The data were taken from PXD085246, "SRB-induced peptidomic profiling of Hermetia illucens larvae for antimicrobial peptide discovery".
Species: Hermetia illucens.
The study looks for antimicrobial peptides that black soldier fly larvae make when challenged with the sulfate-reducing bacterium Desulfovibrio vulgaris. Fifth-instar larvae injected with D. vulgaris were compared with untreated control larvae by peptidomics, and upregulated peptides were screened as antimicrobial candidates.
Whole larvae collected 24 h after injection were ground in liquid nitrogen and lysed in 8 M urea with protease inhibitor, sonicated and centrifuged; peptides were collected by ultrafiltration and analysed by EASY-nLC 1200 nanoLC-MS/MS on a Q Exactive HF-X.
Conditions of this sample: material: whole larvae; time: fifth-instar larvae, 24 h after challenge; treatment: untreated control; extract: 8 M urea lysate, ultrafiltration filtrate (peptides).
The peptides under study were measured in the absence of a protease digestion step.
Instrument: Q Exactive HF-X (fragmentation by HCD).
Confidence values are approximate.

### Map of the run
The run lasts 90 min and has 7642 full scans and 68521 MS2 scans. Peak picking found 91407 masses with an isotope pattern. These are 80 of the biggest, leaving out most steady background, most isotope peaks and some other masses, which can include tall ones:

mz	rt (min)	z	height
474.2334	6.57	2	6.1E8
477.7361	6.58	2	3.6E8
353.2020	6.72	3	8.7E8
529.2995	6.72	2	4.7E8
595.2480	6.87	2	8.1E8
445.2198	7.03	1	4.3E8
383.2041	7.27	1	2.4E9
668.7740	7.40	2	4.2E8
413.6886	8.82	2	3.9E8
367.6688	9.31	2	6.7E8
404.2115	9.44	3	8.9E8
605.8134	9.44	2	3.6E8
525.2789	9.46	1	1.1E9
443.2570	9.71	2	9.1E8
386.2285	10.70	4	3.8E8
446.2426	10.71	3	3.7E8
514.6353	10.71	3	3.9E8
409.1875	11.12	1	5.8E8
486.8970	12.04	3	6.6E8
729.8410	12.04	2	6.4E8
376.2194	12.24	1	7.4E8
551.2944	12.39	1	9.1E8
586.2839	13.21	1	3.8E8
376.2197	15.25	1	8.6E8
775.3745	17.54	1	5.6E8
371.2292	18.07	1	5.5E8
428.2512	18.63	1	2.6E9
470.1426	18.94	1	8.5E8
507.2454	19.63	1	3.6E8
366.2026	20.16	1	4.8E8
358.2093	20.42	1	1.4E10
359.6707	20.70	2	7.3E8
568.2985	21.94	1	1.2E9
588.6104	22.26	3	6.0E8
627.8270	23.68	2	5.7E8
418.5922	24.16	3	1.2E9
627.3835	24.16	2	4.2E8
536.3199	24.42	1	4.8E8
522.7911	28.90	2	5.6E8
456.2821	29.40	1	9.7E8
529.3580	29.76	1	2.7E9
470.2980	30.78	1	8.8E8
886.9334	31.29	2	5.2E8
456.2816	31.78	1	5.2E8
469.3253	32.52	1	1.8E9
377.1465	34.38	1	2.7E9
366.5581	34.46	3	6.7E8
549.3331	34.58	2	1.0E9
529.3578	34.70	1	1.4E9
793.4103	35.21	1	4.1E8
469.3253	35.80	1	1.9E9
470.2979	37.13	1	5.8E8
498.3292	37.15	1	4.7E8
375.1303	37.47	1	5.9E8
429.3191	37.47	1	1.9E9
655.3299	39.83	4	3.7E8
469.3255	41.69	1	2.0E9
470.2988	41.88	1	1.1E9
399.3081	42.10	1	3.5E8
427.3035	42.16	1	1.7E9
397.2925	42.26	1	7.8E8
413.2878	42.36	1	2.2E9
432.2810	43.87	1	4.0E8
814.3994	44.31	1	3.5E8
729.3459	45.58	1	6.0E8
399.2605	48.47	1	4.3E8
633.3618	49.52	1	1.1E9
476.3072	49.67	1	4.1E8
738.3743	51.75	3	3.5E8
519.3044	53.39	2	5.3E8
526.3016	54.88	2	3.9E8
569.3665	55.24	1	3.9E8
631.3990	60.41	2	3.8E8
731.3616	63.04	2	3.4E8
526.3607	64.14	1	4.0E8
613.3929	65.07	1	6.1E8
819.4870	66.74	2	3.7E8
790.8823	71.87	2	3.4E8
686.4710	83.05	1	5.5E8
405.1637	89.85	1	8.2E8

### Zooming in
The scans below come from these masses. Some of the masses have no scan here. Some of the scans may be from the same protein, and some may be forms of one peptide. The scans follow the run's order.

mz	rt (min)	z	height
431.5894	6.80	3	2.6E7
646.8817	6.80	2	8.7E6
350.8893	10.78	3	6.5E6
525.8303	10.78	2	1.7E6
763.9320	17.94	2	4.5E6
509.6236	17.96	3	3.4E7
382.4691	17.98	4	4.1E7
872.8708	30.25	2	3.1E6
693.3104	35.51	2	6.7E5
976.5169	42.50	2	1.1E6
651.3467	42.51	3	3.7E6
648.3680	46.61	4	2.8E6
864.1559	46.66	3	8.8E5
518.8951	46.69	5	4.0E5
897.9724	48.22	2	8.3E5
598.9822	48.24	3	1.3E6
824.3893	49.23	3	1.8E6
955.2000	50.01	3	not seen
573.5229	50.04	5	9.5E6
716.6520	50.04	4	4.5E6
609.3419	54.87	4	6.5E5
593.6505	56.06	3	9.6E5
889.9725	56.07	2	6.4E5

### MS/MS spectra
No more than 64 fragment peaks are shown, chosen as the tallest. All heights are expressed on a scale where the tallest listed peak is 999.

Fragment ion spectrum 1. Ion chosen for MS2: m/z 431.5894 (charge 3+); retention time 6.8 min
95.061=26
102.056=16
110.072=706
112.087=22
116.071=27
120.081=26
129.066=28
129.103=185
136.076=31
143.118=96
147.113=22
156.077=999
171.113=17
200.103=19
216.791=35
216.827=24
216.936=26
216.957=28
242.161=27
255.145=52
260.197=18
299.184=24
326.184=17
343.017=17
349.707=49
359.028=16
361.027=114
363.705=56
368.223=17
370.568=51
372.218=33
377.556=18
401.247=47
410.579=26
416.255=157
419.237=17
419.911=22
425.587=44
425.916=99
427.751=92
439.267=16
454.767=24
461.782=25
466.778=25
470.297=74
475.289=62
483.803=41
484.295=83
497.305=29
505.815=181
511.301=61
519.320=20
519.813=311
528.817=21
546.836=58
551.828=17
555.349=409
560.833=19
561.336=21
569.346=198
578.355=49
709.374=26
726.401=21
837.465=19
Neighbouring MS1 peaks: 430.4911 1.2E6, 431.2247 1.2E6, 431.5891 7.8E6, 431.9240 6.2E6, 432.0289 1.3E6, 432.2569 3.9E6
Proposed peptide: GIRRNEKIAVH
Confidence in the match: 99%
Not ruled out: n/a
Source protein: Large ribosomal subunit protein uL5 (HERILL_LOCUS10811, A0A7R8YX78)
Fragment annotation:
156.08 y1
255.15 y2
326.18 y3
439.27 y4
171.11 b2
242.16 b4++
299.18 b5++
726.40 b6
363.71 b6++
427.75 b7++
484.30 b8++
519.81 b9++
569.35 b10++
709.37 b6-NH3
837.47 b7-NH3
419.24 b7-NH3++
475.29 b8-H2O++
511.30 b9-NH3++
560.83 b10-NH3++
143.12 a2
425.59 precursor-H2O+++
425.92 precursor-NH3+++
102.06 immonium E
110.07 immonium H
112.09 immonium R-NH3
561.34 b10-NH3++ iso1

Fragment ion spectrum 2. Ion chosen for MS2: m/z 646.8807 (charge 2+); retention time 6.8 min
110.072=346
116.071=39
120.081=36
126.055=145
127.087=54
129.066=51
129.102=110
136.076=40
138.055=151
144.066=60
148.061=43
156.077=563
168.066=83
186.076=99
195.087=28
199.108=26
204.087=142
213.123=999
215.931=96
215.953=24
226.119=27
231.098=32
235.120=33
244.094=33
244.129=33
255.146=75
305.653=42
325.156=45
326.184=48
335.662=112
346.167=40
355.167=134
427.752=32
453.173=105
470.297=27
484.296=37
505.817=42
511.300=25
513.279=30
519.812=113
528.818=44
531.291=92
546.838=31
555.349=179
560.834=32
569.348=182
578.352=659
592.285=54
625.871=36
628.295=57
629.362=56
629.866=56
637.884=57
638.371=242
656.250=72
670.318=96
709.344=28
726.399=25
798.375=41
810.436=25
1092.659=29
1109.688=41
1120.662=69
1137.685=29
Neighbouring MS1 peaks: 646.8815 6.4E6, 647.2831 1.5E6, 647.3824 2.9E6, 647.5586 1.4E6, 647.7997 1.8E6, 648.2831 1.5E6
Same neutral mass as scan 1, in a different charge state and at about the same time. Shared peaks include that scan's b6, b7++, b8++, b9++, b10++, y1, y2 and y3.
Proposed peptide: GIRRNEKIAVH
Confidence in the match: 99%
Not ruled out: n/a
Source protein: Large ribosomal subunit protein uL5 (HERILL_LOCUS10811, A0A7R8YX78)
Fragment annotation:
156.08 y1
255.15 y2
326.18 y3
726.40 b6
427.75 b7++
484.30 b8++
519.81 b9++
1137.69 b10
569.35 b10++
511.30 b9-NH3++
1120.66 b10-NH3
560.83 b10-NH3++
1109.69 a10
637.88 precursor-H2O++
638.37 precursor-NH3++
110.07 immonium H

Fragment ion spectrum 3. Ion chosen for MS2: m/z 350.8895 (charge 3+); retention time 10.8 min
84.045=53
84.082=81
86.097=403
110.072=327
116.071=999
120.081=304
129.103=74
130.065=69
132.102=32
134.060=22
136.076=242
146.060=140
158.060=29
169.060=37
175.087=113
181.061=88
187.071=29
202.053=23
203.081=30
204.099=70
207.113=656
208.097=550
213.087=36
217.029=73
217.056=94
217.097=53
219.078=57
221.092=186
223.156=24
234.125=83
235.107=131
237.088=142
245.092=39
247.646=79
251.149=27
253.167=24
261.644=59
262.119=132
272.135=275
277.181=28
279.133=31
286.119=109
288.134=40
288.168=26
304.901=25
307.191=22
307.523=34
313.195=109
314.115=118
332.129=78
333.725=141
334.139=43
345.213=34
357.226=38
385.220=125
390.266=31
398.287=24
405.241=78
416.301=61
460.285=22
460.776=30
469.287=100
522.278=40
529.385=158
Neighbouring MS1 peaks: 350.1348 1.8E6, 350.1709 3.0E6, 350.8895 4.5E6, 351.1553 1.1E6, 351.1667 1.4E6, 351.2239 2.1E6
Proposed peptide: RDLHIRKL
Confidence in the match: 99%
Not ruled out: n/a
Source protein: Large ribosomal subunit protein uL5 (HERILL_LOCUS10811, A0A7R8YX78)
Fragment annotation:
132.10 y1
416.30 y3
529.39 y4
333.73 y5++
390.27 y6++
272.14 b2
385.22 b3
522.28 b4
261.64 b4++
460.29 b7++
398.29 y3-H2O
357.23 a3
345.21 precursor-NH3+++
84.08 immonium K-NH3
86.10 immonium L/I
110.07 immonium H

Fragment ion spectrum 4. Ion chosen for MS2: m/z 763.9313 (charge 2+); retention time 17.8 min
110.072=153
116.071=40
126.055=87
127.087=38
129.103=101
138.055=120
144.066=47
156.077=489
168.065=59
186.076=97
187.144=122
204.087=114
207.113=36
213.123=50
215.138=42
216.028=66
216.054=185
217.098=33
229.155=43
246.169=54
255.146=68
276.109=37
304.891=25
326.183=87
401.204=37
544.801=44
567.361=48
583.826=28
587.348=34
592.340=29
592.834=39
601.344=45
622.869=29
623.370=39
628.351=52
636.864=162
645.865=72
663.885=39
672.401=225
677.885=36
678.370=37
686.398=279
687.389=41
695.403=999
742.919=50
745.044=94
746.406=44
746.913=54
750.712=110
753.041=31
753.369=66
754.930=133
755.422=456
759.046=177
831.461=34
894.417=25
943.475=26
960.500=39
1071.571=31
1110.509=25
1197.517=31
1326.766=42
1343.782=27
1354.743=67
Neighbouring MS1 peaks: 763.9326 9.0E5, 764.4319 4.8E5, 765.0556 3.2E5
Against scan 2, the neutral mass is about 234.10 Da heavier. Shared peaks include that scan's y1, y2 and y3. Moved by the same mass, divided by the ion's charge: scan 2's b6 to 960.50 (b8 here), b7++ to 544.80 (b9++ here), b8++ to 601.34 (b10++ here), b9++ to 636.86 (b11++ here), b10++ to 686.40 (b12++ here).
Proposed peptide: SFGIRRNEKIAVH
Confidence in the match: 99%
Not ruled out: n/a
Source protein: Large ribosomal subunit protein uL5 (HERILL_LOCUS10811, A0A7R8YX78)
Fragment annotation:
156.08 y1
255.15 y2
326.18 y3
567.36 y5
831.46 b7
960.50 b8
544.80 b9++
601.34 b10++
636.86 b11++
686.40 b12++
217.10 b2-H2O
943.48 b8-NH3
1071.57 b9-NH3
592.34 b10-H2O++
592.83 b10-NH3++
628.35 b11-NH3++
677.89 b12-NH3++
207.11 a2
754.93 precursor-H2O++
755.42 precursor-NH3++
110.07 immonium H

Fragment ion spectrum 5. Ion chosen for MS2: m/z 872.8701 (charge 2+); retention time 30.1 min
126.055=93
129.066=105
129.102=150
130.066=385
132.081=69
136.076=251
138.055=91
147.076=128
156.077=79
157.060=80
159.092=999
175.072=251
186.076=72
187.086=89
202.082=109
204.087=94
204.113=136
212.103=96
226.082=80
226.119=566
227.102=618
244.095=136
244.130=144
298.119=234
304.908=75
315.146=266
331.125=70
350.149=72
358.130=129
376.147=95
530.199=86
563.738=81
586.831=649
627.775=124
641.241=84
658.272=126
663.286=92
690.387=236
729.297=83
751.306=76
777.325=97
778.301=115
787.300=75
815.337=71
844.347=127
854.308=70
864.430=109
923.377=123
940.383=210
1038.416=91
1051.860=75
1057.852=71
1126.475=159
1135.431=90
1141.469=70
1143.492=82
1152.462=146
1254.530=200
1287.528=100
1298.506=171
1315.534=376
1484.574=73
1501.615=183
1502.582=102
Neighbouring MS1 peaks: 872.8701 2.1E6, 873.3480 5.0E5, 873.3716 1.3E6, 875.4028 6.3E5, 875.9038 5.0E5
Proposed peptide: SSSNPNAQHDNYWQP
Confidence in the match: 99%
Not ruled out: n/a
Source protein: Vitellogenin (HERILL_LOCUS16223, A0A7R8Z5D1)
Fragment annotation:
244.13 y2
175.07 b2
376.15 b4
658.27 b7
1038.42 b10
1152.46 b11
1315.53 b12
1501.62 b13
751.31 b13++
815.34 b14++
226.12 y2-H2O
227.10 y2-NH3
1141.47 y9-NH3
1254.53 y10-H2O
627.78 y10-H2O++
777.33 y13-NH3++
157.06 b2-H2O
244.10 b3-H2O
358.13 b4-H2O
641.24 b7-NH3
1135.43 b11-NH3
1298.51 b12-NH3
1484.57 b13-NH3
147.08 a2
1287.53 a12
202.08 int. SN
212.10 int. NP
315.15 int. WQ
350.15 int. YW
530.20 int. HDNY
663.29 int. PNAQHD
136.08 immonium Y
159.09 immonium W

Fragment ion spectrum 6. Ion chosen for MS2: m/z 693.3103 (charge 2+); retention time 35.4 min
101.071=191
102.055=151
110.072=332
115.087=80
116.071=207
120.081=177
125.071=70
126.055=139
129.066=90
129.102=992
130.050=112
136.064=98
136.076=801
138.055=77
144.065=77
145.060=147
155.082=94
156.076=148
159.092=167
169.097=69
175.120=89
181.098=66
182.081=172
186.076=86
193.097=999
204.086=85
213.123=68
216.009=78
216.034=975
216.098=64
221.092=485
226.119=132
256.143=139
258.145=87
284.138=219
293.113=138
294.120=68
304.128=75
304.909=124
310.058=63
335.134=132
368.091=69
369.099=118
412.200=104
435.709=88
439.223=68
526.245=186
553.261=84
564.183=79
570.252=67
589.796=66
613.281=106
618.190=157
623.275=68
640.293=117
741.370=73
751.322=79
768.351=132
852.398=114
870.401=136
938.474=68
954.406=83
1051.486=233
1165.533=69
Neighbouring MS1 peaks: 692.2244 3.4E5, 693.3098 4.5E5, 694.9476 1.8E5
Proposed peptide: GYNPWQSNKEY
Confidence in the match: 99%
Not ruled out: n/a
Source protein: Vitellogenin (HERILL_LOCUS16223, A0A7R8Z5D1)
Fragment annotation:
182.08 y1
553.26 y4
640.29 y5
768.35 y6
1051.49 y8
526.25 y8++
1165.53 y9
221.09 b2
335.13 b3
293.11 y2-H2O
751.32 y6-NH3
193.10 a2
412.20 int. PWQ
741.37 int. PWQSNK
101.07 immonium Q
102.06 immonium E
136.08 immonium Y
159.09 immonium W

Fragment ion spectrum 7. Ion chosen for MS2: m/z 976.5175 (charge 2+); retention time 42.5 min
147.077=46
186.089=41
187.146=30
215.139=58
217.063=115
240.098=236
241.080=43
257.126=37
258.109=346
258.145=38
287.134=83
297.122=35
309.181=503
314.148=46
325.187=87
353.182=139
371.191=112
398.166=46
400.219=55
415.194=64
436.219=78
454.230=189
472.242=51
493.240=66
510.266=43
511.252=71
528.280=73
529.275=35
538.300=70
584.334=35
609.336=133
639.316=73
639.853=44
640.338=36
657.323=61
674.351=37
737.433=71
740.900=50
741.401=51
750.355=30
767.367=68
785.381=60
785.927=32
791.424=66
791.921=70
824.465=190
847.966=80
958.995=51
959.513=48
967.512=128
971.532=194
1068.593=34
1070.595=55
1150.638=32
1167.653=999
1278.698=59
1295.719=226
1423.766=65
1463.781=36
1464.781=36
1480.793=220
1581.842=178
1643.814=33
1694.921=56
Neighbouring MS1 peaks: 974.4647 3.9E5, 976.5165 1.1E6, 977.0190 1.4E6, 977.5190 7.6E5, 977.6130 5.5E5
Proposed peptide: EQLTGQQPVFSKARYTV
Confidence in the match: 99%
Not ruled out: n/a
Source protein: Large ribosomal subunit protein uL5 (HERILL_LOCUS10811, A0A7R8YX78)
Fragment annotation:
538.30 y4
609.34 y5
737.43 y6
824.47 y7
971.53 y8
1070.60 y9
1167.65 y10
584.33 y10++
1295.72 y11
1423.77 y12
1480.79 y13
740.90 y13++
1581.84 y14
791.42 y14++
1694.92 y15
847.97 y15++
258.11 b2
371.19 b3
472.24 b4
657.32 b6
785.38 b7
785.93 b14++
1150.64 y10-NH3
639.85 y11-NH3++
240.10 b2-H2O
241.08 b2-NH3
353.18 b3-H2O
454.23 b4-H2O
511.25 b5-H2O
639.32 b6-H2O
767.37 b7-H2O
967.51 precursor-H2O++
186.09 int. GQ
187.15 int. LT-CO
215.14 int. LT
257.13 int. QQ
287.13 int. TGQ
314.15 int. GQQ
325.19 int. QPV
400.22 int. QLTG
415.19 int. TGQQ
741.40 y13++ iso1
791.92 y14++ iso1

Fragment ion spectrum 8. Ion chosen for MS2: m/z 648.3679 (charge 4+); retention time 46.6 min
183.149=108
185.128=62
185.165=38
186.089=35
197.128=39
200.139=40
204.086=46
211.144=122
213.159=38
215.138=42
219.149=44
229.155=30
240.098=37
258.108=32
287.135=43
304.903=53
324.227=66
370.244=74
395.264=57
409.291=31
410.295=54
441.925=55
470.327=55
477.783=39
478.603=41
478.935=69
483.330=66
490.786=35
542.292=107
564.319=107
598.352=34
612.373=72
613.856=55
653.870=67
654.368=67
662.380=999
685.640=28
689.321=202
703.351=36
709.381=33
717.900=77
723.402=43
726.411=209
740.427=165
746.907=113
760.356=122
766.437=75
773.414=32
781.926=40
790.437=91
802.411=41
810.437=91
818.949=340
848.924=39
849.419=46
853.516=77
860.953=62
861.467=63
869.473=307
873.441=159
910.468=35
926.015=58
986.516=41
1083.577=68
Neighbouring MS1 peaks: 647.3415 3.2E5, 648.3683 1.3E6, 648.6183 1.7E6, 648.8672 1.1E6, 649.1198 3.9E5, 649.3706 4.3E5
Proposed peptide: AAKVLEQLTGQQPVFSKARYTVR
Confidence in the match: 99%
Not ruled out: n/a
Source protein: Large ribosomal subunit protein uL5 (HERILL_LOCUS10811, A0A7R8YX78)
Fragment annotation:
490.79 y8++
564.32 y9++
613.86 y10++
662.38 y11++
441.93 y11+++
726.41 y12++
790.44 y13++
818.95 y14++
869.47 y15++
926.02 y16++
370.24 b4
483.33 b5
612.37 b6
740.43 b7
853.52 b8
477.78 b9++
653.87 y11-NH3++
717.90 y12-NH3++
781.93 y13-NH3++
810.44 y14-NH3++
860.95 y15-NH3++
723.40 b7-NH3
185.17 int. VL-CO
186.09 int. GQ
197.13 int. PV
200.14 int. AK
213.16 int. VL
215.14 int. LT
240.10 int. EQ-H2O
258.11 int. EQ
287.14 int. TGQ
654.37 y11-NH3++ iso1

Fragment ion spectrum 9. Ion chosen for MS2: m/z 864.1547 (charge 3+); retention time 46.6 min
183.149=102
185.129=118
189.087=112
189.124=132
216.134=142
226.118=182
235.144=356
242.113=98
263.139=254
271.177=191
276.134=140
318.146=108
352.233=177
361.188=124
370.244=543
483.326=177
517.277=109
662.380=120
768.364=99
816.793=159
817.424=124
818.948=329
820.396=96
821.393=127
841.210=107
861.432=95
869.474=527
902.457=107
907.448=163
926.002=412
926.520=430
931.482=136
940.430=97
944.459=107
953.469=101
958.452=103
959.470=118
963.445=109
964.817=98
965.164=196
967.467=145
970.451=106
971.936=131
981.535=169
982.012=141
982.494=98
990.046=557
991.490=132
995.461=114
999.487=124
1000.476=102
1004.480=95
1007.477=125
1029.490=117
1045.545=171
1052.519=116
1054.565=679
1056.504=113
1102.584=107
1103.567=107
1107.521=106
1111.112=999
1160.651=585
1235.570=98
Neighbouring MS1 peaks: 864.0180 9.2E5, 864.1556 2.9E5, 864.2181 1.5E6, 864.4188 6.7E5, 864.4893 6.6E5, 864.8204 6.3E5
The same neutral mass as scan 8, at another charge and at about the same time. Recurring here: that scan's b4, b5, y11++, y14++ and y15++.
Proposed peptide: AAKVLEQLTGQQPVFSKARYTVR
Confidence in the match: 90%
Not ruled out: n/a
Source protein: Large ribosomal subunit protein uL5 (HERILL_LOCUS10811, A0A7R8YX78)
Fragment annotation:
662.38 y11++
818.95 y14++
869.47 y15++
990.05 y17++
1054.57 y18++
1111.11 y19++
1160.65 y20++
816.79 y21+++
271.18 b3
370.24 b4
483.33 b5
981.54 y17-NH3++
1102.58 y19-NH3++
352.23 b4-H2O
216.13 int. SK
226.12 int. QP

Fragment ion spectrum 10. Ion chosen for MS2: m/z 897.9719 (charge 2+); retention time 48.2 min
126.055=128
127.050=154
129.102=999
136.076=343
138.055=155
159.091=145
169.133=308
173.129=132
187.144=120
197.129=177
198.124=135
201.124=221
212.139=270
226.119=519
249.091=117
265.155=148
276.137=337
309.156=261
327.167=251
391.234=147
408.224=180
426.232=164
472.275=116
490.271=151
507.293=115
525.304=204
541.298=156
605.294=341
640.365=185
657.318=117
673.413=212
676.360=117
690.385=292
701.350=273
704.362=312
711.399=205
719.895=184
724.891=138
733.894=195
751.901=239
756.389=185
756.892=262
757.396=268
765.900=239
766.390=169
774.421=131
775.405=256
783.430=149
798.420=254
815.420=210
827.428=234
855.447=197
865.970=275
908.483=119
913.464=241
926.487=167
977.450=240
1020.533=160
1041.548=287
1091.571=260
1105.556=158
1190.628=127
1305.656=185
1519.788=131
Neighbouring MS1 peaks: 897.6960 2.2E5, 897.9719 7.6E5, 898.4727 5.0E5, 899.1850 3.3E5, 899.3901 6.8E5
Proposed peptide: KM[Oxidation]TLDVASDKPQTVVF
Confidence in the match: 99%
Not ruled out: n/a
Source protein: Uncharacterized protein (HERILL_LOCUS4192, A0A7R8UJC0)
Fragment annotation:
265.16 y2
690.39 y6
1020.53 y9
1091.57 y10
1190.63 y11
1305.66 y12
1519.79 y14
276.14 b2
490.27 b4
605.29 b5
704.36 b6
775.41 b7
977.45 b9
1105.56 b10
765.90 b14++
815.42 b15++
751.90 y14-NH3++
212.14 b2-CH4SO
541.30 b5-CH4SO
640.37 b6-CH4SO
711.40 b7-CH4SO
757.40 b7-H2O
913.46 b9-CH4SO
1041.55 b10-CH4SO
657.32 b12-NH3++
756.89 b14-H2O++
865.97 precursor-CH4SO++
309.16 int. PQT-H2O
327.17 int. PQT
426.23 int. PQTV
525.30 int. PQTVV

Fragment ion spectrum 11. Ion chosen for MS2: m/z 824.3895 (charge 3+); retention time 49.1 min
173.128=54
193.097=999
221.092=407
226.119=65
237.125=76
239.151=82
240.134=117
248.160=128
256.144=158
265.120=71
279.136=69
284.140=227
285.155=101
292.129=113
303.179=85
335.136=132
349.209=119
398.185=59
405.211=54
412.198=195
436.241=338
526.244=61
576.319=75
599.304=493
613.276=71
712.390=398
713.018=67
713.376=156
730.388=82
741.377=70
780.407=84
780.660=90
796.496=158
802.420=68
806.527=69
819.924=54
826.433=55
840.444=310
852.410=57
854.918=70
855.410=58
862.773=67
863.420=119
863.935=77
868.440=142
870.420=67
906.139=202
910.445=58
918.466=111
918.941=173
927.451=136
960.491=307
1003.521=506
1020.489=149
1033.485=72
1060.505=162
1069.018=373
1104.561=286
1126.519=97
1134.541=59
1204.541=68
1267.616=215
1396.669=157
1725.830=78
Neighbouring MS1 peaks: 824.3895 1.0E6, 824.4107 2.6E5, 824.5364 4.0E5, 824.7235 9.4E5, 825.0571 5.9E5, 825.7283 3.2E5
Relative to scan 6, the neutral mass is about 1085.54 Da heavier. The peaks in common include scan 6's b2 and b3. Moved by the same mass, divided by the ion's charge: that scan's y1 to 1267.62 (y10 here), y5 to 1725.83 (y14 here), y8++ to 1069.02 (y17++ here).
Proposed peptide: GYNPWQSNKEYTYQIYSTTK
Confidence in the match: 99%
Not ruled out: n/a
Source protein: Vitellogenin (HERILL_LOCUS16223, A0A7R8Z5D1)
Fragment annotation:
248.16 y2
349.21 y3
436.24 y4
599.30 y5
712.39 y6
840.44 y7
1003.52 y8
1104.56 y9
1267.62 y10
1396.67 y11
1725.83 y14
863.42 y14++
927.45 y15++
1020.49 y16++
1069.02 y17++
713.02 y17+++
221.09 b2
335.14 b3
1204.54 b10
918.94 y15-NH3++
1060.51 y17-NH3++
193.10 a2
237.13 int. YT-CO
256.14 int. PW-CO
265.12 int. YT
284.14 int. PW
292.13 int. YQ
398.19 int. NPW
405.21 int. YQI
412.20 int. PWQ
526.24 int. NPWQ
613.28 int. PWQSN

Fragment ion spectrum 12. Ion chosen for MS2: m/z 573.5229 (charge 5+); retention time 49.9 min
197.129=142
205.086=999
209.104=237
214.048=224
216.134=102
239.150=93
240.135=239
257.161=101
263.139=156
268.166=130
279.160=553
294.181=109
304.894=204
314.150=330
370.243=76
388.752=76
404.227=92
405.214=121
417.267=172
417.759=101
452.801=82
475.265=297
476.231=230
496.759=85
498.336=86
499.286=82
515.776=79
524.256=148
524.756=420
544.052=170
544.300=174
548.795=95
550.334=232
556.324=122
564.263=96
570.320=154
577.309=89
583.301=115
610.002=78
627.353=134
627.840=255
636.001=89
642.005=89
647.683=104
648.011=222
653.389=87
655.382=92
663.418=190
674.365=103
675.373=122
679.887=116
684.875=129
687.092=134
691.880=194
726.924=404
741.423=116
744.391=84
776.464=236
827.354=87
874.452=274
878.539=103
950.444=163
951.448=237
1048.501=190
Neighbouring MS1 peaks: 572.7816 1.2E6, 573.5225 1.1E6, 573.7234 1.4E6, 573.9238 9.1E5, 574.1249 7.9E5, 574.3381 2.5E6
Proposed peptide: HAIRLKDDFGTKIDSKDFLLKQKF
Confidence in the match: 99%
Not ruled out: n/a
Source protein: Uncharacterized protein (HERILL_LOCUS4192, A0A7R8UJC0)
Fragment annotation:
294.18 y2
550.33 y4
663.42 y5
388.75 y6++
684.88 y11++
741.42 y12++
209.10 b2
475.27 b8++
548.80 b9++
577.31 b10++
627.84 b11++
691.88 b12++
499.29 b13+++
647.68 b17+++
404.23 y3-H2O
405.21 y3-NH3
370.24 int. LKQ
498.34 int. LKQK

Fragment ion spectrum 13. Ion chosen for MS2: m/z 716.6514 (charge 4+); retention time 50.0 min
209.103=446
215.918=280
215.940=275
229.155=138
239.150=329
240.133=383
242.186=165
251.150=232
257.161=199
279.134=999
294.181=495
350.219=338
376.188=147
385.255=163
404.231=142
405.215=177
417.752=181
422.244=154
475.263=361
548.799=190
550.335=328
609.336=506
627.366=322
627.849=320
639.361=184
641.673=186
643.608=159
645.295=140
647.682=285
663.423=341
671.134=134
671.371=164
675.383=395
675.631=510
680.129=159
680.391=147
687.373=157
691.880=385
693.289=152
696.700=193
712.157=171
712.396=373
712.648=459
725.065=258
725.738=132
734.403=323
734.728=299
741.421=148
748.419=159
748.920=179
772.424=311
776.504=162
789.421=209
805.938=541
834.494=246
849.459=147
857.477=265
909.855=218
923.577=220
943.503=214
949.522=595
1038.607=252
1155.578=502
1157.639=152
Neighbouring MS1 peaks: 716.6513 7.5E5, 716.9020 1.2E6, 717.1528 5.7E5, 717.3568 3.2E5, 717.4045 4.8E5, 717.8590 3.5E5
The same neutral mass as scan 12, at another charge and at about the same time. Shared peaks include scan 12's b8++, b9++, b12++, b17+++, y2, y4, y5 and y12++.
Proposed peptide: HAIRLKDDFGTKIDSKDFLLKQKF
Confidence in the match: 99%
Not ruled out: n/a
Source protein: Uncharacterized protein (HERILL_LOCUS4192, A0A7R8UJC0)
Fragment annotation:
294.18 y2
422.24 y3
550.34 y4
663.42 y5
776.50 y6
923.58 y7
1038.61 y8
627.37 y10++
741.42 y12++
209.10 b2
834.49 b7
417.75 b7++
949.52 b8
475.26 b8++
548.80 b9++
691.88 b12++
748.42 b13++
805.94 b14++
849.46 b15++
609.34 b16+++
647.68 b17+++
696.70 b18+++
734.40 b19+++
1157.64 b20++
857.48 b22+++
404.23 y3-H2O
405.22 y3-NH3
712.16 precursor-H2O++++
712.40 precursor-NH3++++
242.19 int. LK
257.16 int. KQ
376.19 int. DFL
385.26 int. KQK
712.65 precursor-NH3++++ iso1
748.92 b13++ iso1

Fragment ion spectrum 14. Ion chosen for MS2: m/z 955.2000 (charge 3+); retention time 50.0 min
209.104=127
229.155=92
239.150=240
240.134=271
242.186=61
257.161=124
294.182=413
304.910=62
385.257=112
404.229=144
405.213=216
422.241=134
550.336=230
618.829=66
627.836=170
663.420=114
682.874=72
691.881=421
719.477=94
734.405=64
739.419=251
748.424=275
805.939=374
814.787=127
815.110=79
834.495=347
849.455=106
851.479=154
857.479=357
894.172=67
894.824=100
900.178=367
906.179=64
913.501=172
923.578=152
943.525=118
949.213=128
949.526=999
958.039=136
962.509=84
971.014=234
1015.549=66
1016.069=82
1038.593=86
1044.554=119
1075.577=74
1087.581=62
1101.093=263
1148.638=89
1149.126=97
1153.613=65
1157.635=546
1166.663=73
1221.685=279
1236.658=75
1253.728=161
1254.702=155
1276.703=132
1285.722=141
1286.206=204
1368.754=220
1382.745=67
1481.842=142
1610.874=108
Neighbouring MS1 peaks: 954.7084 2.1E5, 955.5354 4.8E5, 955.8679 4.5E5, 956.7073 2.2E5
The same neutral mass as scan 12, in a different charge state and at about the same time. The peaks in common include scan 12's b2, b11++, b12++, y2, y4 and y5.
Proposed peptide: HAIRLKDDFGTKIDSKDFLLKQKF
Confidence in the match: 99%
Not ruled out: n/a
Source protein: Uncharacterized protein (HERILL_LOCUS4192, A0A7R8UJC0)
Fragment annotation:
294.18 y2
422.24 y3
550.34 y4
663.42 y5
923.58 y7
1038.59 y8
1253.73 y10
1368.75 y11
1481.84 y12
958.04 y16++
1015.55 y17++
209.10 b2
834.50 b7
949.53 b8
1153.61 b10
627.84 b11++
1382.75 b12
691.88 b12++
748.42 b13++
1610.87 b14
805.94 b14++
849.46 b15++
913.50 b16++
971.01 b17++
1044.55 b18++
1101.09 b19++
1157.64 b20++
1221.69 b21++
1285.72 b22++
404.23 y3-H2O
405.21 y3-NH3
1236.66 b11-H2O
618.83 b11-H2O++
682.87 b12-H2O++
739.42 b13-H2O++
962.51 b17-NH3++
1148.64 b20-H2O++
1149.13 b20-NH3++
1276.70 b22-H2O++
242.19 int. LK
257.16 int. KQ
385.26 int. KQK

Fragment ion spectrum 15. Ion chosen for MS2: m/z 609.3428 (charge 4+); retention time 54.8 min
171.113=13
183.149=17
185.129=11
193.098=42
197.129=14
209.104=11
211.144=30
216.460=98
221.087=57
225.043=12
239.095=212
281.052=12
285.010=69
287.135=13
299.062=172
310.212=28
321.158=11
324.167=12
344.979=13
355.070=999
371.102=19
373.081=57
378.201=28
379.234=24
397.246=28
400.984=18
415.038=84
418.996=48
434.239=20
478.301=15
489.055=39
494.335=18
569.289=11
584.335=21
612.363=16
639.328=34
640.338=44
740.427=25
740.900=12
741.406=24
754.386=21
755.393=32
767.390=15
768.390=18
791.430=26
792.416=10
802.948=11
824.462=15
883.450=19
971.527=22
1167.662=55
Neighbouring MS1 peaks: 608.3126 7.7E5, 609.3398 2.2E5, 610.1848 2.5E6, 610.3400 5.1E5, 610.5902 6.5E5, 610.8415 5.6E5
Relative to scan 9, this peptide measures about 156.10 Da lighter. Moved by the same mass, divided by the ion's charge: scan 9's y11++ to 584.34 (y10++ here), y14++ to 740.90 (y13++ here), y15++ to 791.43 (y14++ here).
Proposed peptide: AAKVLEQLTGQQPVFSKARYTV
Confidence in the match: 90%
Not ruled out: n/a
Source protein: Large ribosomal subunit protein uL5 (HERILL_LOCUS10811, A0A7R8YX78)
Fragment annotation:
824.46 y7
971.53 y8
1167.66 y10
584.34 y10++
740.90 y13++
791.43 y14++
612.36 b6
740.43 b7

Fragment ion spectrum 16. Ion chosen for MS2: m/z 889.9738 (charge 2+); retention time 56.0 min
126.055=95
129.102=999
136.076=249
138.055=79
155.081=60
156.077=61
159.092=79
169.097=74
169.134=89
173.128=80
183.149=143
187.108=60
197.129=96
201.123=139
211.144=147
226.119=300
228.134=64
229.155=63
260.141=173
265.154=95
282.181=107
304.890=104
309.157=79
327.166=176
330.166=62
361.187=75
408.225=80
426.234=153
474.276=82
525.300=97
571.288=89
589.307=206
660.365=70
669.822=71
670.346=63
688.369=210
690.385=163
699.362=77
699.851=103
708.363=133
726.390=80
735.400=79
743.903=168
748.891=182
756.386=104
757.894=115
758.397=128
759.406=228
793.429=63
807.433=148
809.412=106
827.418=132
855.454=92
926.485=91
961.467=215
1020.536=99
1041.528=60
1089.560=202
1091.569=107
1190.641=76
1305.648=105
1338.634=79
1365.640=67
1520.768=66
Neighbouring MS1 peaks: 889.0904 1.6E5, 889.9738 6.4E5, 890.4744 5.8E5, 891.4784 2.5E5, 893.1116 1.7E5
Compared with scan 10, this peptide measures about 16.00 Da lighter. Shared peaks include scan 10's y2, y6, y9, y10, y11 and y12. Shifted by that mass: scan 10's b2 to 260.14, b4 to 474.28, b5 to 589.31, b6 to 688.37, b7 to 759.41.
Proposed peptide: KMTLDVASDKPQTVVF
Confidence in the match: 99%
Not ruled out: n/a
Source protein: Uncharacterized protein (HERILL_LOCUS4192, A0A7R8UJC0)
Fragment annotation:
265.15 y2
690.39 y6
1020.54 y9
1091.57 y10
1190.64 y11
1305.65 y12
260.14 b2
361.19 b3
474.28 b4
589.31 b5
688.37 b6
759.41 b7
961.47 b9
1089.56 b10
708.36 b13++
757.89 b14++
807.43 b15++
571.29 b5-H2O
699.36 b13-H2O++
699.85 b13-NH3++
748.89 b14-H2O++
309.16 int. PQT-H2O
327.17 int. PQT
330.17 int. TLD
426.23 int. PQTV
525.30 int. PQTVV
758.40 b14++ iso1

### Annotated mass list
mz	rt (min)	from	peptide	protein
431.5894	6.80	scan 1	GIRRNEKIAVH	Large ribosomal subunit protein uL5 (A0A7R8YX78)
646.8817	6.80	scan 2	GIRRNEKIAVH	Large ribosomal subunit protein uL5 (A0A7R8YX78)
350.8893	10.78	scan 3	RDLHIRKL	Large ribosomal subunit protein uL5 (A0A7R8YX78)
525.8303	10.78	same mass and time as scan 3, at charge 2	RDLHIRKL	Large ribosomal subunit protein uL5 (A0A7R8YX78)
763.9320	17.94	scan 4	SFGIRRNEKIAVH	Large ribosomal subunit protein uL5 (A0A7R8YX78)
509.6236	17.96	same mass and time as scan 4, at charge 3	SFGIRRNEKIAVH	Large ribosomal subunit protein uL5 (A0A7R8YX78)
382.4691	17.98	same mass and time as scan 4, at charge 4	SFGIRRNEKIAVH	Large ribosomal subunit protein uL5 (A0A7R8YX78)
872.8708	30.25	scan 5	SSSNPNAQHDNYWQP	Vitellogenin (A0A7R8Z5D1)
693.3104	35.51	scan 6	GYNPWQSNKEY	Vitellogenin (A0A7R8Z5D1)
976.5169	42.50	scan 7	EQLTGQQPVFSKARYTV	Large ribosomal subunit protein uL5 (A0A7R8YX78)
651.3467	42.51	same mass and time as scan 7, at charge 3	EQLTGQQPVFSKARYTV	Large ribosomal subunit protein uL5 (A0A7R8YX78)
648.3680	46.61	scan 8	AAKVLEQLTGQQPVFSKARYTVR	Large ribosomal subunit protein uL5 (A0A7R8YX78)
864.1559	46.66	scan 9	AAKVLEQLTGQQPVFSKARYTVR	Large ribosomal subunit protein uL5 (A0A7R8YX78)
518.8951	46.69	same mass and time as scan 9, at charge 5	AAKVLEQLTGQQPVFSKARYTVR	Large ribosomal subunit protein uL5 (A0A7R8YX78)
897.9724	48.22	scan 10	KM[Oxidation]TLDVASDKPQTVVF	Uncharacterized protein (A0A7R8UJC0)
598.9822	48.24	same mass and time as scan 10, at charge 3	KM[Oxidation]TLDVASDKPQTVVF	Uncharacterized protein (A0A7R8UJC0)
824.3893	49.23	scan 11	GYNPWQSNKEYTYQIYSTTK	Vitellogenin (A0A7R8Z5D1)
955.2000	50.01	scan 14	HAIRLKDDFGTKIDSKDFLLKQKF	Uncharacterized protein (A0A7R8UJC0)
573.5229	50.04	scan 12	HAIRLKDDFGTKIDSKDFLLKQKF	Uncharacterized protein (A0A7R8UJC0)
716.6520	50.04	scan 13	HAIRLKDDFGTKIDSKDFLLKQKF	Uncharacterized protein (A0A7R8UJC0)
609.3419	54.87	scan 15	AAKVLEQLTGQQPVFSKARYTV	Large ribosomal subunit protein uL5 (A0A7R8YX78)
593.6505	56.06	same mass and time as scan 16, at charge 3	KMTLDVASDKPQTVVF	Uncharacterized protein (A0A7R8UJC0)
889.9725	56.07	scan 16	KMTLDVASDKPQTVVF	Uncharacterized protein (A0A7R8UJC0)

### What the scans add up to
- Scans 1, 2, 3, 4, 7, 8, 9 and 15: 6 peptides of Large ribosomal subunit protein uL5 (HERILL_LOCUS10811, A0A7R8YX78). These scans cover residues 26-33 and 49-84 of its 192 residues.
- Scans 5, 6 and 11: 3 peptides of Vitellogenin (HERILL_LOCUS16223, A0A7R8Z5D1). These scans cover residues 18-37 and 390-404 of its 1883 residues.
- Scans 10, 12, 13, 14 and 16: 2 peptides of Uncharacterized protein (HERILL_LOCUS4192, A0A7R8UJC0). These scans cover residues 17-40 and 517-532 of its 1100 residues.